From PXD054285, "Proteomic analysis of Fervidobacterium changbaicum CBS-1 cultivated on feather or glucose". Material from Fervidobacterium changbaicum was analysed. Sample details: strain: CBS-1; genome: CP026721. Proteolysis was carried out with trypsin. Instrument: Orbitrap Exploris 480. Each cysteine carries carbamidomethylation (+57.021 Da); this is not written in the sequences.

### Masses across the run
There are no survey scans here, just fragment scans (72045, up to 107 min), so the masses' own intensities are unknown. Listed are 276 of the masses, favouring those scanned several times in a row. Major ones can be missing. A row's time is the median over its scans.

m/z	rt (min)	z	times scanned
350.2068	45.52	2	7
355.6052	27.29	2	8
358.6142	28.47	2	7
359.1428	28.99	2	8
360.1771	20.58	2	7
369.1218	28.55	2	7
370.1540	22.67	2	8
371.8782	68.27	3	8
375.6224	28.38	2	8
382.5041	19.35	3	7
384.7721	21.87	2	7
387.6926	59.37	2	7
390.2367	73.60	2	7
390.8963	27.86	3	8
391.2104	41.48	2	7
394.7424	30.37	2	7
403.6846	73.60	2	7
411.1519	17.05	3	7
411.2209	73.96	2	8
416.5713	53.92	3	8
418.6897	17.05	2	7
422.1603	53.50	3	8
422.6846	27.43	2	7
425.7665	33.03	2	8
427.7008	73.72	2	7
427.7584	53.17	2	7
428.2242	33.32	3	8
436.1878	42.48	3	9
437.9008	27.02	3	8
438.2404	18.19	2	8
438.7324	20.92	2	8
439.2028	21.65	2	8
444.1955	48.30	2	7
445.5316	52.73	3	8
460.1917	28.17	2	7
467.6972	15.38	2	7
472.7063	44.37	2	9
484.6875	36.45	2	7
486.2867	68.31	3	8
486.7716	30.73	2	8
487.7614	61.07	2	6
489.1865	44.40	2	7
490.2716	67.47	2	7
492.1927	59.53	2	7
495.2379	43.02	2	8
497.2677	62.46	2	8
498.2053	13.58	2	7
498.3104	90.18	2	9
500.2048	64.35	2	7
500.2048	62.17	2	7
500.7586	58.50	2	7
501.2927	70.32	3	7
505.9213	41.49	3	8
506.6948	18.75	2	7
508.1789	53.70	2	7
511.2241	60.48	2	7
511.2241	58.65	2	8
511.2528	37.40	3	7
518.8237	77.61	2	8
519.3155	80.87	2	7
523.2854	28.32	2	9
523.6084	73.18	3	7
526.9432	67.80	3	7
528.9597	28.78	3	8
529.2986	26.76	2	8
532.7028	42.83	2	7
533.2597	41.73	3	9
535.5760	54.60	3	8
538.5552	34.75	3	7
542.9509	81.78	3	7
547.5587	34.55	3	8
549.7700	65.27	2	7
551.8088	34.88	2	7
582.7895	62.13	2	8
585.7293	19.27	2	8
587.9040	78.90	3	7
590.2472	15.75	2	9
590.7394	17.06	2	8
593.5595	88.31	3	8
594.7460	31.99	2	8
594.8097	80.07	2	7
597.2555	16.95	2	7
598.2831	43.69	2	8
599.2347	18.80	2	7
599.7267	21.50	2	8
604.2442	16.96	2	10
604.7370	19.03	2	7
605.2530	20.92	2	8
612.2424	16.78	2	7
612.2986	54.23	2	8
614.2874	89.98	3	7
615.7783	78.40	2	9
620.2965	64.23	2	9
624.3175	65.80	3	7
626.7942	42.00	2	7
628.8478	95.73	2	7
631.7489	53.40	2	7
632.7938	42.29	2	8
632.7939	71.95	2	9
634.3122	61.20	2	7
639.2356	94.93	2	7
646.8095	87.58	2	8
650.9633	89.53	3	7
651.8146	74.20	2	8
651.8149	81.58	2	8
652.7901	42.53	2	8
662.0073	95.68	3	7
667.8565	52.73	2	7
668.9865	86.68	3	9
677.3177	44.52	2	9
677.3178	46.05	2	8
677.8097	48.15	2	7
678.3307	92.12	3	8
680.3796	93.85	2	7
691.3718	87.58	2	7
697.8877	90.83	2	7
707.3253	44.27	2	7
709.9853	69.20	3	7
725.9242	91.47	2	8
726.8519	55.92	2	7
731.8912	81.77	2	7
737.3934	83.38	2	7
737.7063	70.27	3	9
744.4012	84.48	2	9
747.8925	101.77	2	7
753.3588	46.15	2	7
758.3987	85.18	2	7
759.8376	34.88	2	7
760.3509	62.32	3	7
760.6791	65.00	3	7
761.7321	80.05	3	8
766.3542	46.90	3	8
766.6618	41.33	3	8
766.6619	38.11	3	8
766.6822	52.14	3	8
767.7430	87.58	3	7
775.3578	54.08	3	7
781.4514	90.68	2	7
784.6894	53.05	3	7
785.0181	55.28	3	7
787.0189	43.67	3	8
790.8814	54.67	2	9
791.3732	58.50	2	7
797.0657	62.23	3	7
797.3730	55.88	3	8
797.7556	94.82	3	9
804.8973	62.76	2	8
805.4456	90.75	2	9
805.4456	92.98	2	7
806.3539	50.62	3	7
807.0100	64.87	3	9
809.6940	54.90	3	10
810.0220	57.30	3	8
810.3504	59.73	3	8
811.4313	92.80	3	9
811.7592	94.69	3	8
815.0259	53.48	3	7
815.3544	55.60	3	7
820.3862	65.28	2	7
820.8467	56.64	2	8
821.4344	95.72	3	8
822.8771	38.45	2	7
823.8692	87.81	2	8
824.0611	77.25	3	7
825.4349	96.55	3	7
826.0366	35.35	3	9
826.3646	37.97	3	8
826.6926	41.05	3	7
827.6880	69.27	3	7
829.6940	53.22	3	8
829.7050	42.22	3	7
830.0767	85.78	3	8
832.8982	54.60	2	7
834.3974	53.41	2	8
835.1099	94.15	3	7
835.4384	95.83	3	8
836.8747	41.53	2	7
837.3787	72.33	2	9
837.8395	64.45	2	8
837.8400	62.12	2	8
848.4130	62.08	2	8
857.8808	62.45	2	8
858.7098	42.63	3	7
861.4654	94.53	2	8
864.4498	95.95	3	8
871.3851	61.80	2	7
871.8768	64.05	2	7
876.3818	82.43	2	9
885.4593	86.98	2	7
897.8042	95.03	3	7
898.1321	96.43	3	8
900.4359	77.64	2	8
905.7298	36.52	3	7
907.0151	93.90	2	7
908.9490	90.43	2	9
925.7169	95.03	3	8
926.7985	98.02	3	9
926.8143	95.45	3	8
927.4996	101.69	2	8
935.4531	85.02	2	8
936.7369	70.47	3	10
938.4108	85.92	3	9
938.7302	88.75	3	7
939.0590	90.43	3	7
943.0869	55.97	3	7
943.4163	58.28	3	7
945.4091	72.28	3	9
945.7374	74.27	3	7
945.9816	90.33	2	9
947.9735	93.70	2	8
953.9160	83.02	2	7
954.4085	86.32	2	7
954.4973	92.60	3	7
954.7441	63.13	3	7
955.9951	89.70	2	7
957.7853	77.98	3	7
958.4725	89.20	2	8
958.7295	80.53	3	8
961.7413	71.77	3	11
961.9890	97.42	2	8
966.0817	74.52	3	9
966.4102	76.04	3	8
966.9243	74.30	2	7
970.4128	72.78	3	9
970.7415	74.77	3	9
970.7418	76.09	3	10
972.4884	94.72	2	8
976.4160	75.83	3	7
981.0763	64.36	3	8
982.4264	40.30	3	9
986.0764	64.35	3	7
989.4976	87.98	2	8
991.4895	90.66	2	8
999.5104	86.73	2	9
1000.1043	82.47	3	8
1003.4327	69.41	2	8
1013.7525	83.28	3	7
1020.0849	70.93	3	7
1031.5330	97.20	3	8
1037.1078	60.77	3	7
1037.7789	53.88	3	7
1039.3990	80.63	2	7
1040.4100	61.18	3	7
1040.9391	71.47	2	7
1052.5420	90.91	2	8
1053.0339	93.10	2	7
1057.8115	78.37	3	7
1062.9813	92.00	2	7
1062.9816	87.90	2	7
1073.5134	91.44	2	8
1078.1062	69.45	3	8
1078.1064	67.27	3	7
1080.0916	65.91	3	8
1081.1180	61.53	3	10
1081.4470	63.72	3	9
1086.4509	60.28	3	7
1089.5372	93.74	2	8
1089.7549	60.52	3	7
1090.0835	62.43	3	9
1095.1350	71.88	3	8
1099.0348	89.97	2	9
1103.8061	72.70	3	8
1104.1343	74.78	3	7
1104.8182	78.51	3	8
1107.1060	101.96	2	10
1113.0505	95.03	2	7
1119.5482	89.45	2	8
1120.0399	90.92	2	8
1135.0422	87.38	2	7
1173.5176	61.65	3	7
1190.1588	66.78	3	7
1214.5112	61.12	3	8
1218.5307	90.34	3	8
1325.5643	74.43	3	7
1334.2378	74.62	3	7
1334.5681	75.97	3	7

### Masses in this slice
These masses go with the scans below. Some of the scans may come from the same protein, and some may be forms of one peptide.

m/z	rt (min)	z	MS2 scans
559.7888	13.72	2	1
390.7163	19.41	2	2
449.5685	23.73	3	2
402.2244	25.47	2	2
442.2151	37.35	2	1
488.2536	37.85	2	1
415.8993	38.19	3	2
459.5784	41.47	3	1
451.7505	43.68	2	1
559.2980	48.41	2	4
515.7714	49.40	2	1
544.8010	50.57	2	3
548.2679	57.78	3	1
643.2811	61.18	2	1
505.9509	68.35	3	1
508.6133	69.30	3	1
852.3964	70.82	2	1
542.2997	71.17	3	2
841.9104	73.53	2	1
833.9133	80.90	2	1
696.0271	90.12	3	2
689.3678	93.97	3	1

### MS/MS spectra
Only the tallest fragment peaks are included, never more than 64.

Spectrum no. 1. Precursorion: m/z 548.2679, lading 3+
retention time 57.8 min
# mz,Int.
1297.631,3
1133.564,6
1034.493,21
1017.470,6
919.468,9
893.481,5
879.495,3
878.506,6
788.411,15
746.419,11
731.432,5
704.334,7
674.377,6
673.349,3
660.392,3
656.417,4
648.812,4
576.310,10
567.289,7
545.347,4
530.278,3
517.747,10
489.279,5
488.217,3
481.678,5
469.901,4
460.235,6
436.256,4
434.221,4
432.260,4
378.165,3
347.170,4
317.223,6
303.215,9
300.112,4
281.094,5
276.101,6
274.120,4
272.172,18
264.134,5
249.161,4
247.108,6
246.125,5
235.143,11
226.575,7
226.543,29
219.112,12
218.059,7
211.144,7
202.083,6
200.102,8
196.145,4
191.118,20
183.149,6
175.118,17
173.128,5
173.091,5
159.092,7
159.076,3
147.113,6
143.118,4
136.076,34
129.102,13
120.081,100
Best match: FAQYVDMNELEKR
Confidence in the match: confident
Other contenders: none found
Protein: Polyribonucleotide nucleotidyltransferase (pnp, A0ABX5QTR9)
Peak annotations:
imm F: 120.081
imm Y: 136.076
y_8: 1034.493
a_2: 191.118
y_1: 175.118
y_6: 788.411
b_2: 219.112
y_8(2+): 517.747
y_2: 303.215
y_7: 919.468
AQ internal: 200.102
y_11-NH3(2+): 704.334
y_9(2+): 567.289
y_7(2+): 460.235
y_8-NH3: 1017.470
y_9: 1133.564
y_5: 674.377
y_4: 545.347
b_3: 347.170
y_3: 432.260
y_10(2+): 648.812
YVD internal: 378.165
MNEL internal: 488.217

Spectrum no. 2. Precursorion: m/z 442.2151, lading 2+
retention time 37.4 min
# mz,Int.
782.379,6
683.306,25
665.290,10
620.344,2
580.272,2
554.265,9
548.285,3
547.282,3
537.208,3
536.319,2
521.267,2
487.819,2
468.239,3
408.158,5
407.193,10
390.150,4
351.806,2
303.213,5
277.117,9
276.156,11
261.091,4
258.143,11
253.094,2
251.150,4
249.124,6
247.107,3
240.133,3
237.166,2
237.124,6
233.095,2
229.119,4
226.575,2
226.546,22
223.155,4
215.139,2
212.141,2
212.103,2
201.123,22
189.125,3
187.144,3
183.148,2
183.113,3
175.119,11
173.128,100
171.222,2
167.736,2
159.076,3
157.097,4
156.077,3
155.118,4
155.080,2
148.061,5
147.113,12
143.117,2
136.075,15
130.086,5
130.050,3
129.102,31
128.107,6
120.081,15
Best match: TVEFMEK
Confidence in the match: confident
Other contenders: none found
Protein: Polyribonucleotide nucleotidyltransferase (pnp, A0ABX5QTR9)
Peak annotations:
a_2: 173.128
y_1-H2O: 129.102
y_5: 683.306
b_2: 201.123
imm F: 120.081
y_1: 147.113
y_2-H2O: 258.143
y_2: 276.156
y_3: 407.193
y_5-H2O: 665.290
EF internal: 277.117
y_4: 554.265
EF-CO internal: 249.124
y_6: 782.379
y_1-NH3: 130.086
EFM internal: 408.158
VE internal: 229.119
EFM-H2O internal: 390.150
ME internal: 261.091
b_2-H2O: 183.113
ME-CO internal: 233.095

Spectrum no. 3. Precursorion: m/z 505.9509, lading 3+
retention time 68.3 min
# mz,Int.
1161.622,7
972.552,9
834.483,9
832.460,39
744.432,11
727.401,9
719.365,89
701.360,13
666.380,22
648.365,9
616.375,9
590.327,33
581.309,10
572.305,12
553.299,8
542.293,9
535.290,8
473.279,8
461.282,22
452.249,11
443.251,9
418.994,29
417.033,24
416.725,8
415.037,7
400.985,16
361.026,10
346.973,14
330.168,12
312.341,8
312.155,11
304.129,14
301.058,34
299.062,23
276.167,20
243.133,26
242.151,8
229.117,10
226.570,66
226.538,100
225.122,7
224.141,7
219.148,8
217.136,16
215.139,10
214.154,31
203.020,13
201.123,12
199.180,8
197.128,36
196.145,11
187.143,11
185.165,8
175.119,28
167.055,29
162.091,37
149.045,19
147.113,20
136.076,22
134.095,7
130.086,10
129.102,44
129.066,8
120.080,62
Best match: QIIDTLIEEGTKR
Confidence in the match: confident
Other contenders: none found
Protein: Polyribonucleotide nucleotidyltransferase (pnp, A0ABX5QTR9)
Peak annotations:
y_6: 719.365
y_7: 832.460
y_5: 590.327
a_2: 214.154
y_1: 175.119
y_4: 461.282
b_6-H2O: 666.380
y_6-H2O: 701.360
y_5-H2O: 572.305
IDT internal: 330.168
IDT-H2O internal: 312.155
b_4-H2O: 452.249
y_10(2+): 581.309
IIDT internal: 443.251
b_5-H2O: 553.299
b_2: 242.151
y_7(2+): 416.725
y_8(2+): 473.279
b_2-NH3: 225.122
b_2-H2O: 224.141
y_10: 1161.622

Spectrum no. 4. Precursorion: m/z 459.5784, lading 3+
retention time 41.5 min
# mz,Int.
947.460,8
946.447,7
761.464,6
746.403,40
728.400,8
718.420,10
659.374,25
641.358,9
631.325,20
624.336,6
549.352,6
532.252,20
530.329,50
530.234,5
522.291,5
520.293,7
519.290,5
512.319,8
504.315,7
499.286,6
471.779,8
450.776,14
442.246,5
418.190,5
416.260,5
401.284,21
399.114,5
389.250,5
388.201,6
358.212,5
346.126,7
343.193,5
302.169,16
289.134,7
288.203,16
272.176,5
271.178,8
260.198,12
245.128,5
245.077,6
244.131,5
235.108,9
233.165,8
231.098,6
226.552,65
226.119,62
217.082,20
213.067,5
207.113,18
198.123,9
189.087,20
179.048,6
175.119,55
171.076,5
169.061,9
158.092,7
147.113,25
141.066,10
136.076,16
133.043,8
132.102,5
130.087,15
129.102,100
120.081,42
Best match: CKVSGVSEELLR
Confidence in the match: confident
Other contenders: none found
Protein: Polyribonucleotide nucleotidyltransferase (pnp, A0ABX5QTR9)
Peak annotations:
VSG-H2O internal: 226.119
y_1: 175.119
y_4: 530.329
y_6: 746.403
y_5: 659.374
y_3: 401.284
b_5: 532.252
b_6: 631.325
y_2: 288.203
y_5-H2O: 641.358
y_4-H2O: 512.319
y_6-H2O: 728.400
a_1: 133.043
y_2-NH3: 271.178
b_2: 289.134
y_1-NH3: 158.092
SEE internal: 346.126
b_3: 388.201
VSG internal: 244.131

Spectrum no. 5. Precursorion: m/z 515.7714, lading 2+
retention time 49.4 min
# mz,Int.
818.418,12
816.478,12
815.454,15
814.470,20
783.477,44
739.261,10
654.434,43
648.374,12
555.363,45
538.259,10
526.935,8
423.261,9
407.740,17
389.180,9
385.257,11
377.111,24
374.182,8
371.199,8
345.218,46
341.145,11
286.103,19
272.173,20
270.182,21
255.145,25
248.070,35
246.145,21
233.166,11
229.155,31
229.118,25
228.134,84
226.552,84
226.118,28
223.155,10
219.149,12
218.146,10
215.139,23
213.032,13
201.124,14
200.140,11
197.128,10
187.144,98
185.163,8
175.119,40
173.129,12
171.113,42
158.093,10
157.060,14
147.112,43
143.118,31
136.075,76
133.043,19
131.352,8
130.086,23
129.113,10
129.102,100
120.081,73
Best match: SCEVGLLPR
Confidence in the match: confident
Other contenders: none found
Protein: Polyribonucleotide nucleotidyltransferase (pnp, A0ABX5QTR9)
Peak annotations:
y_5: 555.363
y_7: 783.477
y_6: 654.434
y_1: 175.119
b_2: 248.070
y_2-NH3: 255.145
b_3: 377.111
y_2: 272.173
imm C(cam): 133.043
y_3: 385.257
imm R: 129.113
y_1-NH3: 158.093

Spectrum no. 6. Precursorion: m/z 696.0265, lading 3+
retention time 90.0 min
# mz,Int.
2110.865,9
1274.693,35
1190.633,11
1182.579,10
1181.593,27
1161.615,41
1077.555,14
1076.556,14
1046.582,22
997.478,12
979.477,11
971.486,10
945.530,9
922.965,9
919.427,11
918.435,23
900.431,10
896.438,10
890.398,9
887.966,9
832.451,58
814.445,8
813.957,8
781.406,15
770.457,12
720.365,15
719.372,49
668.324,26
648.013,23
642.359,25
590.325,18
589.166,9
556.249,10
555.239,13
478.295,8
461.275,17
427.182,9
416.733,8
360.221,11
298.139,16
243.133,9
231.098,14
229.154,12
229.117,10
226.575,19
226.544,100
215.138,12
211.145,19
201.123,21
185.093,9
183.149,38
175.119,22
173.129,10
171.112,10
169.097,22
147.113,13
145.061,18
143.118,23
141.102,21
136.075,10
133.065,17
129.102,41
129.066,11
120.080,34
Against scan 3, this peptide measures about 570.23 Da heavier. Recurring here: that scan's y_1, y_4, y_5, y_6, y_7, y_7(2+) and y_10.
Best match: GSPAEEQIIDTLIEEGTKR
Confidence in the match: confident
Other contenders: none found
Protein: Polyribonucleotide nucleotidyltransferase (pnp, A0ABX5QTR9)
Peak annotations:
y_7: 832.451
y_6: 719.372
y_10: 1161.615
y_11: 1274.693
PAEEQI internal: 668.324
y_17(3+): 648.013
y_9: 1046.582
y_1: 175.119
y_5: 590.325
b_2: 145.061
y_4: 461.275
PAE internal: 298.139
PAEEQ internal: 555.239
y_8: 945.530
PAEE internal: 427.182
y_7(2+): 416.733
y_7-H2O: 814.445

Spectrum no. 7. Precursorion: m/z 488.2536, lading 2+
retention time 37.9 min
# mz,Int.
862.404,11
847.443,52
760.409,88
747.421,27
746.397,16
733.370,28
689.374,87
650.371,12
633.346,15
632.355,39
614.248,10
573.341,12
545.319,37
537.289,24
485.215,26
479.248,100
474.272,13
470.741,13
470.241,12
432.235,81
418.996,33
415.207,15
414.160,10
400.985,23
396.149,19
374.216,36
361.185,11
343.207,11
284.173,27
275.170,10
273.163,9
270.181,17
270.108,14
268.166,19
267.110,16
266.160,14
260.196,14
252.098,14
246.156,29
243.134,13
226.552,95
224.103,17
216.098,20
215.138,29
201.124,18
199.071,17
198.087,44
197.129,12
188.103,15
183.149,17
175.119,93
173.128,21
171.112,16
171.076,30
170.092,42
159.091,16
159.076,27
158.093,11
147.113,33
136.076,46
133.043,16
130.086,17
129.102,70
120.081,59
Best match: QSAGSIWAR
Confidence in the match: confident
Other contenders: none found
Protein: Polyribonucleotide nucleotidyltransferase (pnp, A0ABX5QTR9)
Peak annotations:
precursor-H2O(2+): 479.248
y_1: 175.119
y_7: 760.409
y_6: 689.374
y_3: 432.235
y_8: 847.443
b_2-H2O: 198.087
y_5: 632.355
y_4: 545.319
y_2: 246.156
SA internal: 159.076
SI-CO internal: 173.128
b_2: 216.098
SI internal: 201.124
b_2-NH3: 199.071
imm W: 159.091
a_2: 188.103
y_3-NH3: 415.207
b_3-NH3: 270.108
y_1-NH3: 158.093
b_5-NH3: 414.160
y_4(2+): 273.163

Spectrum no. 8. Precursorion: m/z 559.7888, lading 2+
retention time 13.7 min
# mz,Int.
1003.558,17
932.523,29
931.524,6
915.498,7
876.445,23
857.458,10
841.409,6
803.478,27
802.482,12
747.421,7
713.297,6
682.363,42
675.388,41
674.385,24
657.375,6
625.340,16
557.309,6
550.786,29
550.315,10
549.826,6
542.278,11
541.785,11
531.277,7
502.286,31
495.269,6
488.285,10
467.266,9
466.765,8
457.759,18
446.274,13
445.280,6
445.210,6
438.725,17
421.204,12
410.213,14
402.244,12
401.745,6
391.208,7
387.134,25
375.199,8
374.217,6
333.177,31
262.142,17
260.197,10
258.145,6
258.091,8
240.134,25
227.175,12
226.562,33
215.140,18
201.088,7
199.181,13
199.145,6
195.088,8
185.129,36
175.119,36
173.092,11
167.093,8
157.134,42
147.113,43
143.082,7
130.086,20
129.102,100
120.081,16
Best match: EIGHGHLAER
Confidence in the match: confident
Other contenders: none found
Protein: Polyribonucleotide nucleotidyltransferase (pnp, A0ABX5QTR9)
Peak annotations:
y_6: 682.363
y_1: 175.119
precursor-H2O(2+): 550.786
y_8: 876.445
a_2: 215.140
y_8(2+): 438.725
y_5: 625.340
y_7(2+): 410.213
y_4: 488.285
y_3: 375.199
y_9(2+): 495.269
Likely also present: LAEKTQGQLK (2+), giving y_1 147.113, b_2 185.129, y_2 260.197, y_4 445.280, y_6 674.385, y_7 802.482, y_8 931.524

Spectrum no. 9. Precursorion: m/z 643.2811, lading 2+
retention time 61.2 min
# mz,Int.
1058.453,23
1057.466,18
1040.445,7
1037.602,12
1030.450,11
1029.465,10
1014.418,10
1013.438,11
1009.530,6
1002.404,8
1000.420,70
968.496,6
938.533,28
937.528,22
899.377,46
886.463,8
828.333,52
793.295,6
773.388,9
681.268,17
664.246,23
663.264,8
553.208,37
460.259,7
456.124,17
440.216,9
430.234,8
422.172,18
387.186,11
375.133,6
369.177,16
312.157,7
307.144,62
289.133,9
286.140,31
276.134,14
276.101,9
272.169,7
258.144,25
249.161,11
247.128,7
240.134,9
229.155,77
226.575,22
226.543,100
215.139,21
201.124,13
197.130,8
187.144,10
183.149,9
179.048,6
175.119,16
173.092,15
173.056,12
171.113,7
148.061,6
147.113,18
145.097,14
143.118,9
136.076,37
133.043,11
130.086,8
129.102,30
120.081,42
Best match: DGITAFQMDCK
Confidence in the match: confident
Other contenders: none found
Protein: Polyribonucleotide nucleotidyltransferase (pnp, A0ABX5QTR9)
Peak annotations:
y_8: 1000.420
y_2: 307.144
y_6: 828.333
y_7: 899.377
imm F: 120.081
y_4: 553.208
b_3: 286.140
y_1-H2O: 129.102
a_3: 258.144
y_5-NH3: 664.246
IT internal: 215.139
y_1: 147.113
y_3: 422.172
y_5: 681.268
b_4-H2O: 369.177
TA internal: 173.092
TA-CO internal: 145.097
FQ internal: 276.134
b_2: 173.056
b_4: 387.186
imm C(cam): 133.043
IT-CO internal: 187.144
GI-CO internal: 143.118
y_2-H2O: 289.133
b_5-H2O: 440.216
y_5-H2O: 663.264
IT-H2O internal: 197.130
y_1-NH3: 130.086
GI internal: 171.113
QMD internal: 375.133

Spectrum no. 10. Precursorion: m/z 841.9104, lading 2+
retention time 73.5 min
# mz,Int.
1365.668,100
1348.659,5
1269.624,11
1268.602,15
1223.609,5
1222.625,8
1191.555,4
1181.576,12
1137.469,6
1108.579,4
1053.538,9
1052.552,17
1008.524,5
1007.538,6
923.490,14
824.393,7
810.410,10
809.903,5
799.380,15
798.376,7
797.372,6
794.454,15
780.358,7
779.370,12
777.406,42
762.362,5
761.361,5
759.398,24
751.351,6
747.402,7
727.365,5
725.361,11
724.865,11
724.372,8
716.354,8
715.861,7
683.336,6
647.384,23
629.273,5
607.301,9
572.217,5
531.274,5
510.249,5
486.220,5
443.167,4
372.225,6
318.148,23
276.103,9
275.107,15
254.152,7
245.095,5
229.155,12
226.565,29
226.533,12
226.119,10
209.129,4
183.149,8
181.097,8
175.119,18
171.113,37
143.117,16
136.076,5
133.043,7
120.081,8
Best match: AVM[Oxidation]PSEEEFPYVIR
Confidence in the match: confident
Other contenders: none found
Protein: Polyribonucleotide nucleotidyltransferase (pnp, A0ABX5QTR9)
Peak annotations:
y_11: 1365.668
b_2: 171.113
y_5: 647.384
b_3: 318.148
y_1: 175.119
y_8: 1052.552
a_2: 143.117
y_10: 1268.602
y_6: 794.454
y_7: 923.490
y_9: 1181.576
imm F: 120.081
b_3-CH4SO: 254.152
y_11(2+): 683.336
y_13-H2O(2+): 797.372
M[Oxidation]P internal: 245.095
PSEEE internal: 572.217
imm Y: 136.076
precursor-CH4SO(2+): 809.903

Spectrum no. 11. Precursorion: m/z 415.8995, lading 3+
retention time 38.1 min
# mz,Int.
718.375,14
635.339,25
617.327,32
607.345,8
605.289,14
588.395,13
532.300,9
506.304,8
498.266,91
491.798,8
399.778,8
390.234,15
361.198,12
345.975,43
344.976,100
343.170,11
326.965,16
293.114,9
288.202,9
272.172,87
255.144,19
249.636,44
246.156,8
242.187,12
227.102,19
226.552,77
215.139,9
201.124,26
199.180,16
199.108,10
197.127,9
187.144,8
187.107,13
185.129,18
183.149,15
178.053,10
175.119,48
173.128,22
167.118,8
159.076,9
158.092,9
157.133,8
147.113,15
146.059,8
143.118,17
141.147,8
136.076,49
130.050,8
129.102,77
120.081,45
Best match: KLYETIPEPR
Confidence in the match: confident
Other contenders: none found
Protein: Polyribonucleotide nucleotidyltransferase (pnp, A0ABX5QTR9)
Peak annotations:
y_4: 498.266
y_2: 272.172
imm Y: 136.076
y_1: 175.119
y_4(2+): 249.636
b_5-H2O: 617.327
b_5: 635.339
y_2-NH3: 255.144
b_2: 242.187
y_1-NH3: 158.092
a_5: 607.345

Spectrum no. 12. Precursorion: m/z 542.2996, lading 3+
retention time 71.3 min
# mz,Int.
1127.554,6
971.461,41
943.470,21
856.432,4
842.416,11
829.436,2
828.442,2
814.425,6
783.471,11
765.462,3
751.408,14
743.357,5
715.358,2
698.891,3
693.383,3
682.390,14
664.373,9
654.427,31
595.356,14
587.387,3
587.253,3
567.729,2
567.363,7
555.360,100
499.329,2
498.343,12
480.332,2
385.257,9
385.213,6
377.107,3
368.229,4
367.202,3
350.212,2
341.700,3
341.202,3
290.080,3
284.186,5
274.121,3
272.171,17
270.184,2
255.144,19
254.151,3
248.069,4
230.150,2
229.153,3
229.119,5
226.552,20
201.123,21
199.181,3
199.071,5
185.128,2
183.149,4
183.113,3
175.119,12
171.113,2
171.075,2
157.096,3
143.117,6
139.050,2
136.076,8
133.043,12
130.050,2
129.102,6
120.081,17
Compared with scan 5, the neutral mass is about 594.35 Da heavier. Shared peaks include that scan's y_1, y_2, y_3, y_5, y_6 and y_7. Shifted by that mass: that scan's b_2 to 842.416 (b_7 here), b_3 to 971.461 (b_8 here).
Best match: DIRPISCEVGLLPR
Confidence in the match: confident
Other contenders: none found
Protein: Polyribonucleotide nucleotidyltransferase (pnp, A0ABX5QTR9)
Peak annotations:
y_5: 555.360
b_8: 971.461
y_6: 654.427
a_8: 943.470
a_2: 201.123
y_2-NH3: 255.144
y_2: 272.171
b_5: 595.356
b_6: 682.390
imm C(cam): 133.043
y_4: 498.343
y_1: 175.119
b_7: 842.416
y_7: 783.471
y_3: 385.257
b_6-H2O: 664.373
a_5: 567.363
b_3: 385.213
GL-CO internal: 143.117
b_10: 1127.554
VG-CO internal: 129.102
a_7: 814.425
b_2: 229.119
SC internal: 248.069
y_3-NH3: 368.229
y_12(2+): 698.891
b_6(2+): 341.700
CE internal: 290.080
y_7-H2O: 765.462
VG internal: 157.096
PISCE internal: 587.253
GL internal: 171.113
y_4-H2O: 480.332

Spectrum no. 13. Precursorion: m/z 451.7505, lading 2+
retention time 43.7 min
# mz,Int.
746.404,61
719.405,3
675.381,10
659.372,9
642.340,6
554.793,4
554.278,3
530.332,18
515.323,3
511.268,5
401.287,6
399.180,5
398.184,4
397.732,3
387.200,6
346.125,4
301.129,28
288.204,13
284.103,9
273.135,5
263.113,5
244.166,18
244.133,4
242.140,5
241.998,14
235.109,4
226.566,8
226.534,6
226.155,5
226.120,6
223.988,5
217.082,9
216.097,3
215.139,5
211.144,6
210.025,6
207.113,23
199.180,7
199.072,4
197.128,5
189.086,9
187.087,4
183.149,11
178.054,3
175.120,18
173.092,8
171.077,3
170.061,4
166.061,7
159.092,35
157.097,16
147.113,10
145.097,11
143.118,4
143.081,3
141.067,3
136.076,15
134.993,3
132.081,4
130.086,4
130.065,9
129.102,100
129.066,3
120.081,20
Compared with scan 4, the neutral mass is about 474.23 Da lighter. The peaks in common include scan 4's y_1, y_2, y_3, y_4, y_5 and y_6. Moved by the same mass: scan 4's b_6 to 157.097 (b_2 here).
Best match: GVSEELLR
Confidence in the match: confident
Other contenders: none found
Protein: Polyribonucleotide nucleotidyltransferase (pnp, A0ABX5QTR9)
Peak annotations:
a_2: 129.102
y_6: 746.404
y_1: 175.120
y_4: 530.332
b_2: 157.097
y_2: 288.204
y_5: 659.372
y_3: 401.287
b_3-H2O: 226.120
y_5-NH3: 642.340
SEE internal: 346.125
b_3: 244.133

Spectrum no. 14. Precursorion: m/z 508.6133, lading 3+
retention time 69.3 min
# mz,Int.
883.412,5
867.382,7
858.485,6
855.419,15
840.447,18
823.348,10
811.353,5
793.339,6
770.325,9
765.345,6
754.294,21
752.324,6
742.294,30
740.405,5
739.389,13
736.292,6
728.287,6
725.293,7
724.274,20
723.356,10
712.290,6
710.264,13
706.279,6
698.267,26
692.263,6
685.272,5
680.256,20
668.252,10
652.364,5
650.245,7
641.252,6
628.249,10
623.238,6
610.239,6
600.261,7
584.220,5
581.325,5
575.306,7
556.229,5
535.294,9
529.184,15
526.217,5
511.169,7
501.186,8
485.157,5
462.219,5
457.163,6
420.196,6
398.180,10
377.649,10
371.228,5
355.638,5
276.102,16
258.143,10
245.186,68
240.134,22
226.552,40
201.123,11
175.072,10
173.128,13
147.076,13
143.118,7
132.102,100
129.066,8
Best match: HVAGVAMGLILEEGK
Confidence in the match: likely
Other contenders: none found
Protein: Polyribonucleotide nucleotidyltransferase (pnp, A0ABX5QTR9), if the peptide is right
Peak annotations:
b_8: 723.356
b_6: 535.294
y_5: 575.306
y_8: 858.485
y_4: 462.219

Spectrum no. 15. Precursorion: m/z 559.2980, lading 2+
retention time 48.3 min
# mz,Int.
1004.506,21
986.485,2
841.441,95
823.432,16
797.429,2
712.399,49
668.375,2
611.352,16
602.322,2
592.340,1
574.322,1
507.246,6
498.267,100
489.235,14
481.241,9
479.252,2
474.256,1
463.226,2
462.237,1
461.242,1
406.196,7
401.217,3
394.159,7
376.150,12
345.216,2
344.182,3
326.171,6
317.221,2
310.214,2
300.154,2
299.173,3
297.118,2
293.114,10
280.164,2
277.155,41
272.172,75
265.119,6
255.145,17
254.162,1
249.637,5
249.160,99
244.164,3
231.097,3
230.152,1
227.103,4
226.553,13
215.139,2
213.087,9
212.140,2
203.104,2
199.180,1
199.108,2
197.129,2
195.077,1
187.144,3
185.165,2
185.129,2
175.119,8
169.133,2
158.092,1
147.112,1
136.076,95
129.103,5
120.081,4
Relative to scan 11, the neutral mass is about 128.10 Da lighter. Shared peaks include that scan's y_1, y_2, y_4 and y_4(2+). Shifted by that mass: scan 11's b_5 to 507.246 (b_4 here).
Best match: LYETIPEPR
Confidence in the match: confident
Other contenders: none found
Protein: Polyribonucleotide nucleotidyltransferase (pnp, A0ABX5QTR9)
Peak annotations:
y_4: 498.267
a_2: 249.160
y_7: 841.441
imm Y: 136.076
y_2: 272.172
y_6: 712.399
b_2: 277.155
y_8: 1004.506
y_2-NH3: 255.145
y_7-H2O: 823.432
y_5: 611.352
b_4-H2O: 489.235
YET-H2O internal: 376.150
YE internal: 293.114
ET-H2O internal: 213.087
y_4-NH3: 481.241
y_1: 175.119
YET internal: 394.159
b_3: 406.196
YE-CO internal: 265.119
b_4: 507.246
ETI-H2O internal: 326.171
y_4(2+): 249.637
PE internal: 227.103
ET internal: 231.097
TI-CO internal: 187.144
ETI internal: 344.182
y_3: 401.217
a_4: 479.252
TI internal: 215.139
TI-H2O internal: 197.129
ET-CO internal: 203.104
PE-CO internal: 199.108
b_5-H2O: 602.322
y_1-NH3: 158.092
y_2-H2O: 254.162

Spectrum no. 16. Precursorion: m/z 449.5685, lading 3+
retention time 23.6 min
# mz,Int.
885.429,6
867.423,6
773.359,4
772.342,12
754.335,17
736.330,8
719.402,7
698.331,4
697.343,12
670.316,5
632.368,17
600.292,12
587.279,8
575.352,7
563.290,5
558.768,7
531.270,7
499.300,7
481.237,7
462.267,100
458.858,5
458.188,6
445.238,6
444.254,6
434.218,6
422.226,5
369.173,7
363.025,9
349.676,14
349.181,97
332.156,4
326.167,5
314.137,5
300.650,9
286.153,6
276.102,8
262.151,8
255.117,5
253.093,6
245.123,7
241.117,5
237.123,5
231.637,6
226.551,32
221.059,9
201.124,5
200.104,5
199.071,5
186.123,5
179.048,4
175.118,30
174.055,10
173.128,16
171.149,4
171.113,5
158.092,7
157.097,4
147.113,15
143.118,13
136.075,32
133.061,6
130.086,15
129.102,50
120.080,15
Best match: EGKPSESGILSSR
Confidence in the match: confident
Other contenders: none found
Protein: Polyribonucleotide nucleotidyltransferase (pnp, A0ABX5QTR9)
Peak annotations:
y_4: 462.267
y_3: 349.181
y_1: 175.118
y_6: 632.368
b_8-H2O: 754.335
LS-CO internal: 173.128
GI-CO internal: 143.118
b_8: 772.342
y_2: 262.151
y_7: 719.402
y_5: 575.352
b_5-H2O: 481.237
y_1-NH3: 158.092
y_2-NH3: 245.123
y_4-H2O: 444.254
b_9-H2O(2+): 434.218
y_4(2+): 231.637
PSESG internal: 458.188
b_9: 885.429
y_4-NH3: 445.238
b_9-H2O: 867.423
GI internal: 171.113
LS internal: 201.124
PSE internal: 314.137
GK internal: 186.123
y_3-NH3: 332.156

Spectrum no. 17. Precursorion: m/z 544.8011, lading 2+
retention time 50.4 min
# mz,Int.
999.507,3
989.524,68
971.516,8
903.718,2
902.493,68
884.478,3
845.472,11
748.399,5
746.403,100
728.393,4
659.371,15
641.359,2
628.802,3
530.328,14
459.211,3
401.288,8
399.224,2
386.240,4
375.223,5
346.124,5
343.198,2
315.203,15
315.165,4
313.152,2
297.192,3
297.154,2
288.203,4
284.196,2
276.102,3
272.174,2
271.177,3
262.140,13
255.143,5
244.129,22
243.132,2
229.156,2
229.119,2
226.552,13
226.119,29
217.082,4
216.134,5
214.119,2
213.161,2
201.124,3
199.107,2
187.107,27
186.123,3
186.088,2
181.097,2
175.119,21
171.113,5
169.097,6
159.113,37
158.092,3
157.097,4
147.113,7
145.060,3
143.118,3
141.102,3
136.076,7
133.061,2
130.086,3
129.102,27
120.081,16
Compared with scan 13, the neutral mass is about 186.10 Da heavier. Recurring here: that scan's y_1, y_2, y_3, y_4, y_5 and y_6. Shifted by that mass: scan 13's b_2 to 343.198 (b_4 here).
Best match: VSGVSEELLR
Confidence in the match: confident
Other contenders: none found
Protein: Polyribonucleotide nucleotidyltransferase (pnp, A0ABX5QTR9)
Peak annotations:
y_6: 746.403
y_8: 902.493
y_9: 989.524
a_2: 159.113
b_3-H2O: 226.119
b_2: 187.107
GV-CO internal: 129.102
b_3: 244.129
y_1: 175.119
y_5: 659.371
a_4: 315.203
y_4: 530.328
y_7: 845.472
y_3: 401.288
y_9-H2O: 971.516
b_2-H2O: 169.097
SEE internal: 346.124
a_3: 216.134
y_6-H2O: 728.393
SE internal: 217.082
GV internal: 157.097
y_2: 288.203
y_8-H2O: 884.478
SEEL internal: 459.211
y_2-NH3: 271.177
SG internal: 145.060
y_1-NH3: 158.092
b_4: 343.198
y_5-H2O: 641.359
EL internal: 243.132

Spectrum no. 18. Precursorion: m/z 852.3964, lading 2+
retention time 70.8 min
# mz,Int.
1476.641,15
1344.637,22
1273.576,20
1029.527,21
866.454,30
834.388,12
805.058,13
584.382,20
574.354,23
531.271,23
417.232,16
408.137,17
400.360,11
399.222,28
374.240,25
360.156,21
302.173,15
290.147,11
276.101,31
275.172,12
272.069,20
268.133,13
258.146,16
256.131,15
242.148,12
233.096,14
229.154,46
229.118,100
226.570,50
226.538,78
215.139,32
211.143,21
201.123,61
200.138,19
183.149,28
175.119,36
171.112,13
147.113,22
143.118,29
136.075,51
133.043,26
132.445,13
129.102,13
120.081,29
Best match: VEMADEYYESIVQK
Confidence in the match: confident
Other contenders: none found
Protein: Polyribonucleotide nucleotidyltransferase (pnp, A0ABX5QTR9)
Peak annotations:
b_2: 229.118
a_2: 201.123
imm Y: 136.075
y_7: 866.454
y_3: 374.240
y_5: 574.354
y_11: 1344.637
y_1: 147.113
y_8: 1029.527
b_3: 360.156
y_10: 1273.576
DEY internal: 408.137
y_2-NH3: 258.146
y_1-H2O: 129.102
y_2: 275.172

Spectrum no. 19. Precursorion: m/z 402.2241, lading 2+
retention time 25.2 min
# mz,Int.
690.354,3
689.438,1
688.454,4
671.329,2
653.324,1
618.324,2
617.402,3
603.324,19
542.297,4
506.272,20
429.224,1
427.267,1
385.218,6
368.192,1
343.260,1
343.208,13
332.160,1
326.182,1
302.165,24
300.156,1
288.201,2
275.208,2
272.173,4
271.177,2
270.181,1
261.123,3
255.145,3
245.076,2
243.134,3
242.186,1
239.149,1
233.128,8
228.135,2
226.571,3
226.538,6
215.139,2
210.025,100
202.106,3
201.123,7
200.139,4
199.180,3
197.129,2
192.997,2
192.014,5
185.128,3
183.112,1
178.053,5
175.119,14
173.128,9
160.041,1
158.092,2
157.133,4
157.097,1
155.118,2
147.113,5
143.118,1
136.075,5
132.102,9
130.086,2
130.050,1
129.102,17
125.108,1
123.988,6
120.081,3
Best match: LSPYAPR
Confidence in the match: confident
Other contenders: none found
Protein: Polyribonucleotide nucleotidyltransferase (pnp, A0ABX5QTR9)
Peak annotations:
y_5(2+): 302.165
y_4: 506.272
y_5: 603.324
y_1: 175.119
y_3: 343.208
a_2: 173.128
b_2: 201.123
imm Y: 136.075
y_2: 272.173
y_2-NH3: 255.145
y_6: 690.354
y_1-NH3: 158.092
y_3-NH3: 326.182
PYA internal: 332.160
b_2-H2O: 183.112
a_3: 270.181

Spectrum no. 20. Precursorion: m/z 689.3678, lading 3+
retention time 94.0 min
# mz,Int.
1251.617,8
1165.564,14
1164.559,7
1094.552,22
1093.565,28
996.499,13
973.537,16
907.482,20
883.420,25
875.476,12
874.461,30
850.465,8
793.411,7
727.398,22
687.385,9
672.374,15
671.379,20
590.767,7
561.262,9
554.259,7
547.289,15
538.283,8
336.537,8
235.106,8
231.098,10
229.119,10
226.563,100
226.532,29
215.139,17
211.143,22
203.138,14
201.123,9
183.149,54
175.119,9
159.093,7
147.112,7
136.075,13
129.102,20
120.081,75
Best match: KVVEGVDFVPLTVEFMEK
Confidence in the match: probable
Other contenders: none found
Protein: Polyribonucleotide nucleotidyltransferase (pnp, A0ABX5QTR9)
Peak annotations:
imm F: 120.081
b_8: 874.461
y_9: 1093.565
y_7: 883.420
b_7: 727.398
b_2-NH3: 211.143
y_1-H2O: 129.102
b_9: 973.537
y_9(2+): 547.289
y_8: 996.499
y_9-H2O(2+): 538.283
y_4: 554.259
y_1: 147.112

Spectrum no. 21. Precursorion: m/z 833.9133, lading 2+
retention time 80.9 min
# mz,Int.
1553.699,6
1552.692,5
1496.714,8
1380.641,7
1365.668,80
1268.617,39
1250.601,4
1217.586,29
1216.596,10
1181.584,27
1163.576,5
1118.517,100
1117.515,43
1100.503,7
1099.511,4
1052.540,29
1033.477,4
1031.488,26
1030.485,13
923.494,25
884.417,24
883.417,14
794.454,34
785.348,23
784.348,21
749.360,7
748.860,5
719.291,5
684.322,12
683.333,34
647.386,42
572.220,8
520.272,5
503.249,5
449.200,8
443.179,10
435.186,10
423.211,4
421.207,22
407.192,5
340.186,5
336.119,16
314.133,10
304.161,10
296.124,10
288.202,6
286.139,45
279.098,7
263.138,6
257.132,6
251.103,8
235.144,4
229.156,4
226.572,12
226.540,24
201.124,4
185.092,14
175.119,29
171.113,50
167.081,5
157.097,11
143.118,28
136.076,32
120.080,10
Against scan 10, the neutral mass is about 15.99 Da lighter. The peaks in common include that scan's y_5, y_6, y_7, y_8, y_9, y_10, y_11 and y_11(2+).
Best match: AVMPSEEEFPYVIR
Confidence in the match: confident
Other contenders: none found
Protein: Polyribonucleotide nucleotidyltransferase (pnp, A0ABX5QTR9)
Peak annotations:
y_11: 1365.668
b_2: 171.113
y_5: 647.386
y_10: 1268.617
y_11(2+): 683.333
y_6: 794.454
imm Y: 136.076
y_1: 175.119
y_8: 1052.540
a_2: 143.118
y_9: 1181.584
y_7: 923.494
PS internal: 185.092
PS-CO internal: 157.097
imm F: 120.080
PSE internal: 314.133
PSEE internal: 443.179
PSE-H2O internal: 296.124
y_12: 1496.714
PSEEE internal: 572.220
y_12(2+) 13C: 749.360
y_2: 288.202
YV internal: 263.138
y_12(2+): 748.860
PSEEEF internal: 719.291
PS-H2O internal: 167.081
y_9-H2O: 1163.576
y_10-H2O: 1250.601
YV-CO internal: 235.144
Likely also present: IGDYVSFVTSYEER (2+), giving b_3 286.139, y_2 304.161, b_4 449.200, y_6 784.348, y_7 883.417, y_8 1030.485, y_9 1117.515

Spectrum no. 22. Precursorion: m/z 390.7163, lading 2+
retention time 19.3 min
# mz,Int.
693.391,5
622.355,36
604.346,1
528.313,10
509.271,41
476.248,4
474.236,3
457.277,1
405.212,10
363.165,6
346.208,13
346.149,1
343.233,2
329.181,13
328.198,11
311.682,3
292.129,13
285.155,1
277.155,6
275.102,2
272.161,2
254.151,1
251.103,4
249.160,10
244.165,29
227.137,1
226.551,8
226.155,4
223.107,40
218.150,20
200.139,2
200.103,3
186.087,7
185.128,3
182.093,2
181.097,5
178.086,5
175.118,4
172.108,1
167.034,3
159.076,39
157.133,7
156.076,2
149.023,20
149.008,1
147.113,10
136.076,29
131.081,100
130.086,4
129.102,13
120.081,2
Best match: SALYQAK
Confidence in the match: confident
Other contenders: none found
Protein: Polyribonucleotide nucleotidyltransferase (pnp, A0ABX5QTR9)
Peak annotations:
a_2: 131.081
y_4: 509.271
b_2: 159.076
y_5: 622.355
imm Y: 136.076
a_3: 244.165
y_2: 218.150
y_1-H2O: 129.102
y_3-NH3: 329.181
YQ internal: 292.129
y_3: 346.208
y_3-H2O: 328.198
LYQ internal: 405.212
y_1: 147.113
LY-CO internal: 249.160
AL-CO internal: 157.133
LY internal: 277.155
YQA internal: 363.165
y_6: 693.391
y_1-NH3: 130.086
ALYQ internal: 476.248
QA internal: 200.103
AL internal: 185.128
y_5(2+): 311.682
y_2-H2O: 200.139
b_3: 272.161
QA-CO internal: 172.108
b_3-H2O: 254.151

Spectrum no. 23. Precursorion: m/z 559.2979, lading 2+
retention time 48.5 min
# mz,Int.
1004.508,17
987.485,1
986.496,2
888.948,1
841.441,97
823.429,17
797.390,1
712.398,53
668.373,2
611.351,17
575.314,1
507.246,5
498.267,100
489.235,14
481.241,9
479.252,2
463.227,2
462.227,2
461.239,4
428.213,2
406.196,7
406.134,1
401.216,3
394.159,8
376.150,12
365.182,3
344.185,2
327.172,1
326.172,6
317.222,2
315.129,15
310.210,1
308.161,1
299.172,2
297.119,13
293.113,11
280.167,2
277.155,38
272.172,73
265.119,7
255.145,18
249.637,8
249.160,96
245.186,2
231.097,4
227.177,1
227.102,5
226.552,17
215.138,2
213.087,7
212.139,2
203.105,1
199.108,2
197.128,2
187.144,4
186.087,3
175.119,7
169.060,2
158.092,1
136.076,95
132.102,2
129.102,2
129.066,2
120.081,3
Same precursor as scan 15 and at about the same time. Recurring here: that scan's y_2, y_3, y_4, y_4(2+), y_5, y_6, y_7 and y_8.
Best match: LYETIPEPR
Confidence in the match: confident
Other contenders: none found
Protein: Polyribonucleotide nucleotidyltransferase (pnp, A0ABX5QTR9)
Peak annotations:
y_4: 498.267
y_7: 841.441
a_2: 249.160
imm Y: 136.076
y_2: 272.172
y_6: 712.398
b_2: 277.155
y_2-NH3: 255.145
y_7-H2O: 823.429
y_5: 611.351
y_8: 1004.508
b_4-H2O: 489.235
YET-H2O internal: 376.150
YE internal: 293.113
y_4-NH3: 481.241
YET internal: 394.159
y_4(2+): 249.637
YE-CO internal: 265.119
ET-H2O internal: 213.087
b_3: 406.196
y_1: 175.119
ETI-H2O internal: 326.172
b_4: 507.246
PE internal: 227.102
ET internal: 231.097
TI-CO internal: 187.144
y_3: 401.216
y_8-H2O: 986.496
TI-H2O internal: 197.128
PE-CO internal: 199.108
TI internal: 215.138
a_4: 479.252
ETI internal: 344.185
y_8-NH3: 987.485
ET-CO internal: 203.105
y_1-NH3: 158.092

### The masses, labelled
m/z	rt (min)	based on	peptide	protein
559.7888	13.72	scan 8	EIGHGHLAER	pnp
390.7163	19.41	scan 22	SALYQAK	pnp
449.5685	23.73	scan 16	EGKPSESGILSSR	pnp
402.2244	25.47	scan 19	LSPYAPR	pnp
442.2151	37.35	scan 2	TVEFMEK	pnp
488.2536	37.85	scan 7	QSAGSIWAR	pnp
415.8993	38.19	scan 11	KLYETIPEPR	pnp
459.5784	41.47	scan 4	CKVSGVSEELLR	pnp
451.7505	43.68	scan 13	GVSEELLR	pnp
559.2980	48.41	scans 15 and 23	LYETIPEPR	pnp
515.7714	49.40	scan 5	SCEVGLLPR	pnp
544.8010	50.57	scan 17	VSGVSEELLR	pnp
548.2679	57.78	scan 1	FAQYVDMNELEKR	pnp
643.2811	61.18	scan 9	DGITAFQMDCK	pnp
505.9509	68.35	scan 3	QIIDTLIEEGTKR	pnp
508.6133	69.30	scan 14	HVAGVAMGLILEEGK (uncertain)	pnp, if the peptide is right
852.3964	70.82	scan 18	VEMADEYYESIVQK	pnp
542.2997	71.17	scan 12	DIRPISCEVGLLPR	pnp
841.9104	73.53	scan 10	AVM[Oxidation]PSEEEFPYVIR	pnp
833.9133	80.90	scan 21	AVMPSEEEFPYVIR	pnp
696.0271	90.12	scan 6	GSPAEEQIIDTLIEEGTKR	pnp
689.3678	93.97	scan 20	KVVEGVDFVPLTVEFMEK	pnp

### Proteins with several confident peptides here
- Scans 1, 2, 3, 4, 5, 6, 7, 8, 9, 10, 11, 12, 13, 15, 16, 17, 18, 19, 20, 21, 22 and 23: 20 peptides of Polyribonucleotide nucleotidyltransferase (pnp, A0ABX5QTR9). These scans cover residues 25-33, 48-65, 80-92, 245-257, 267-280, 329-342, 363-381, 405-414, 418-431, 505-532, 541-550 and 553-559 of its 694 residues. Scan 14 may belong here too.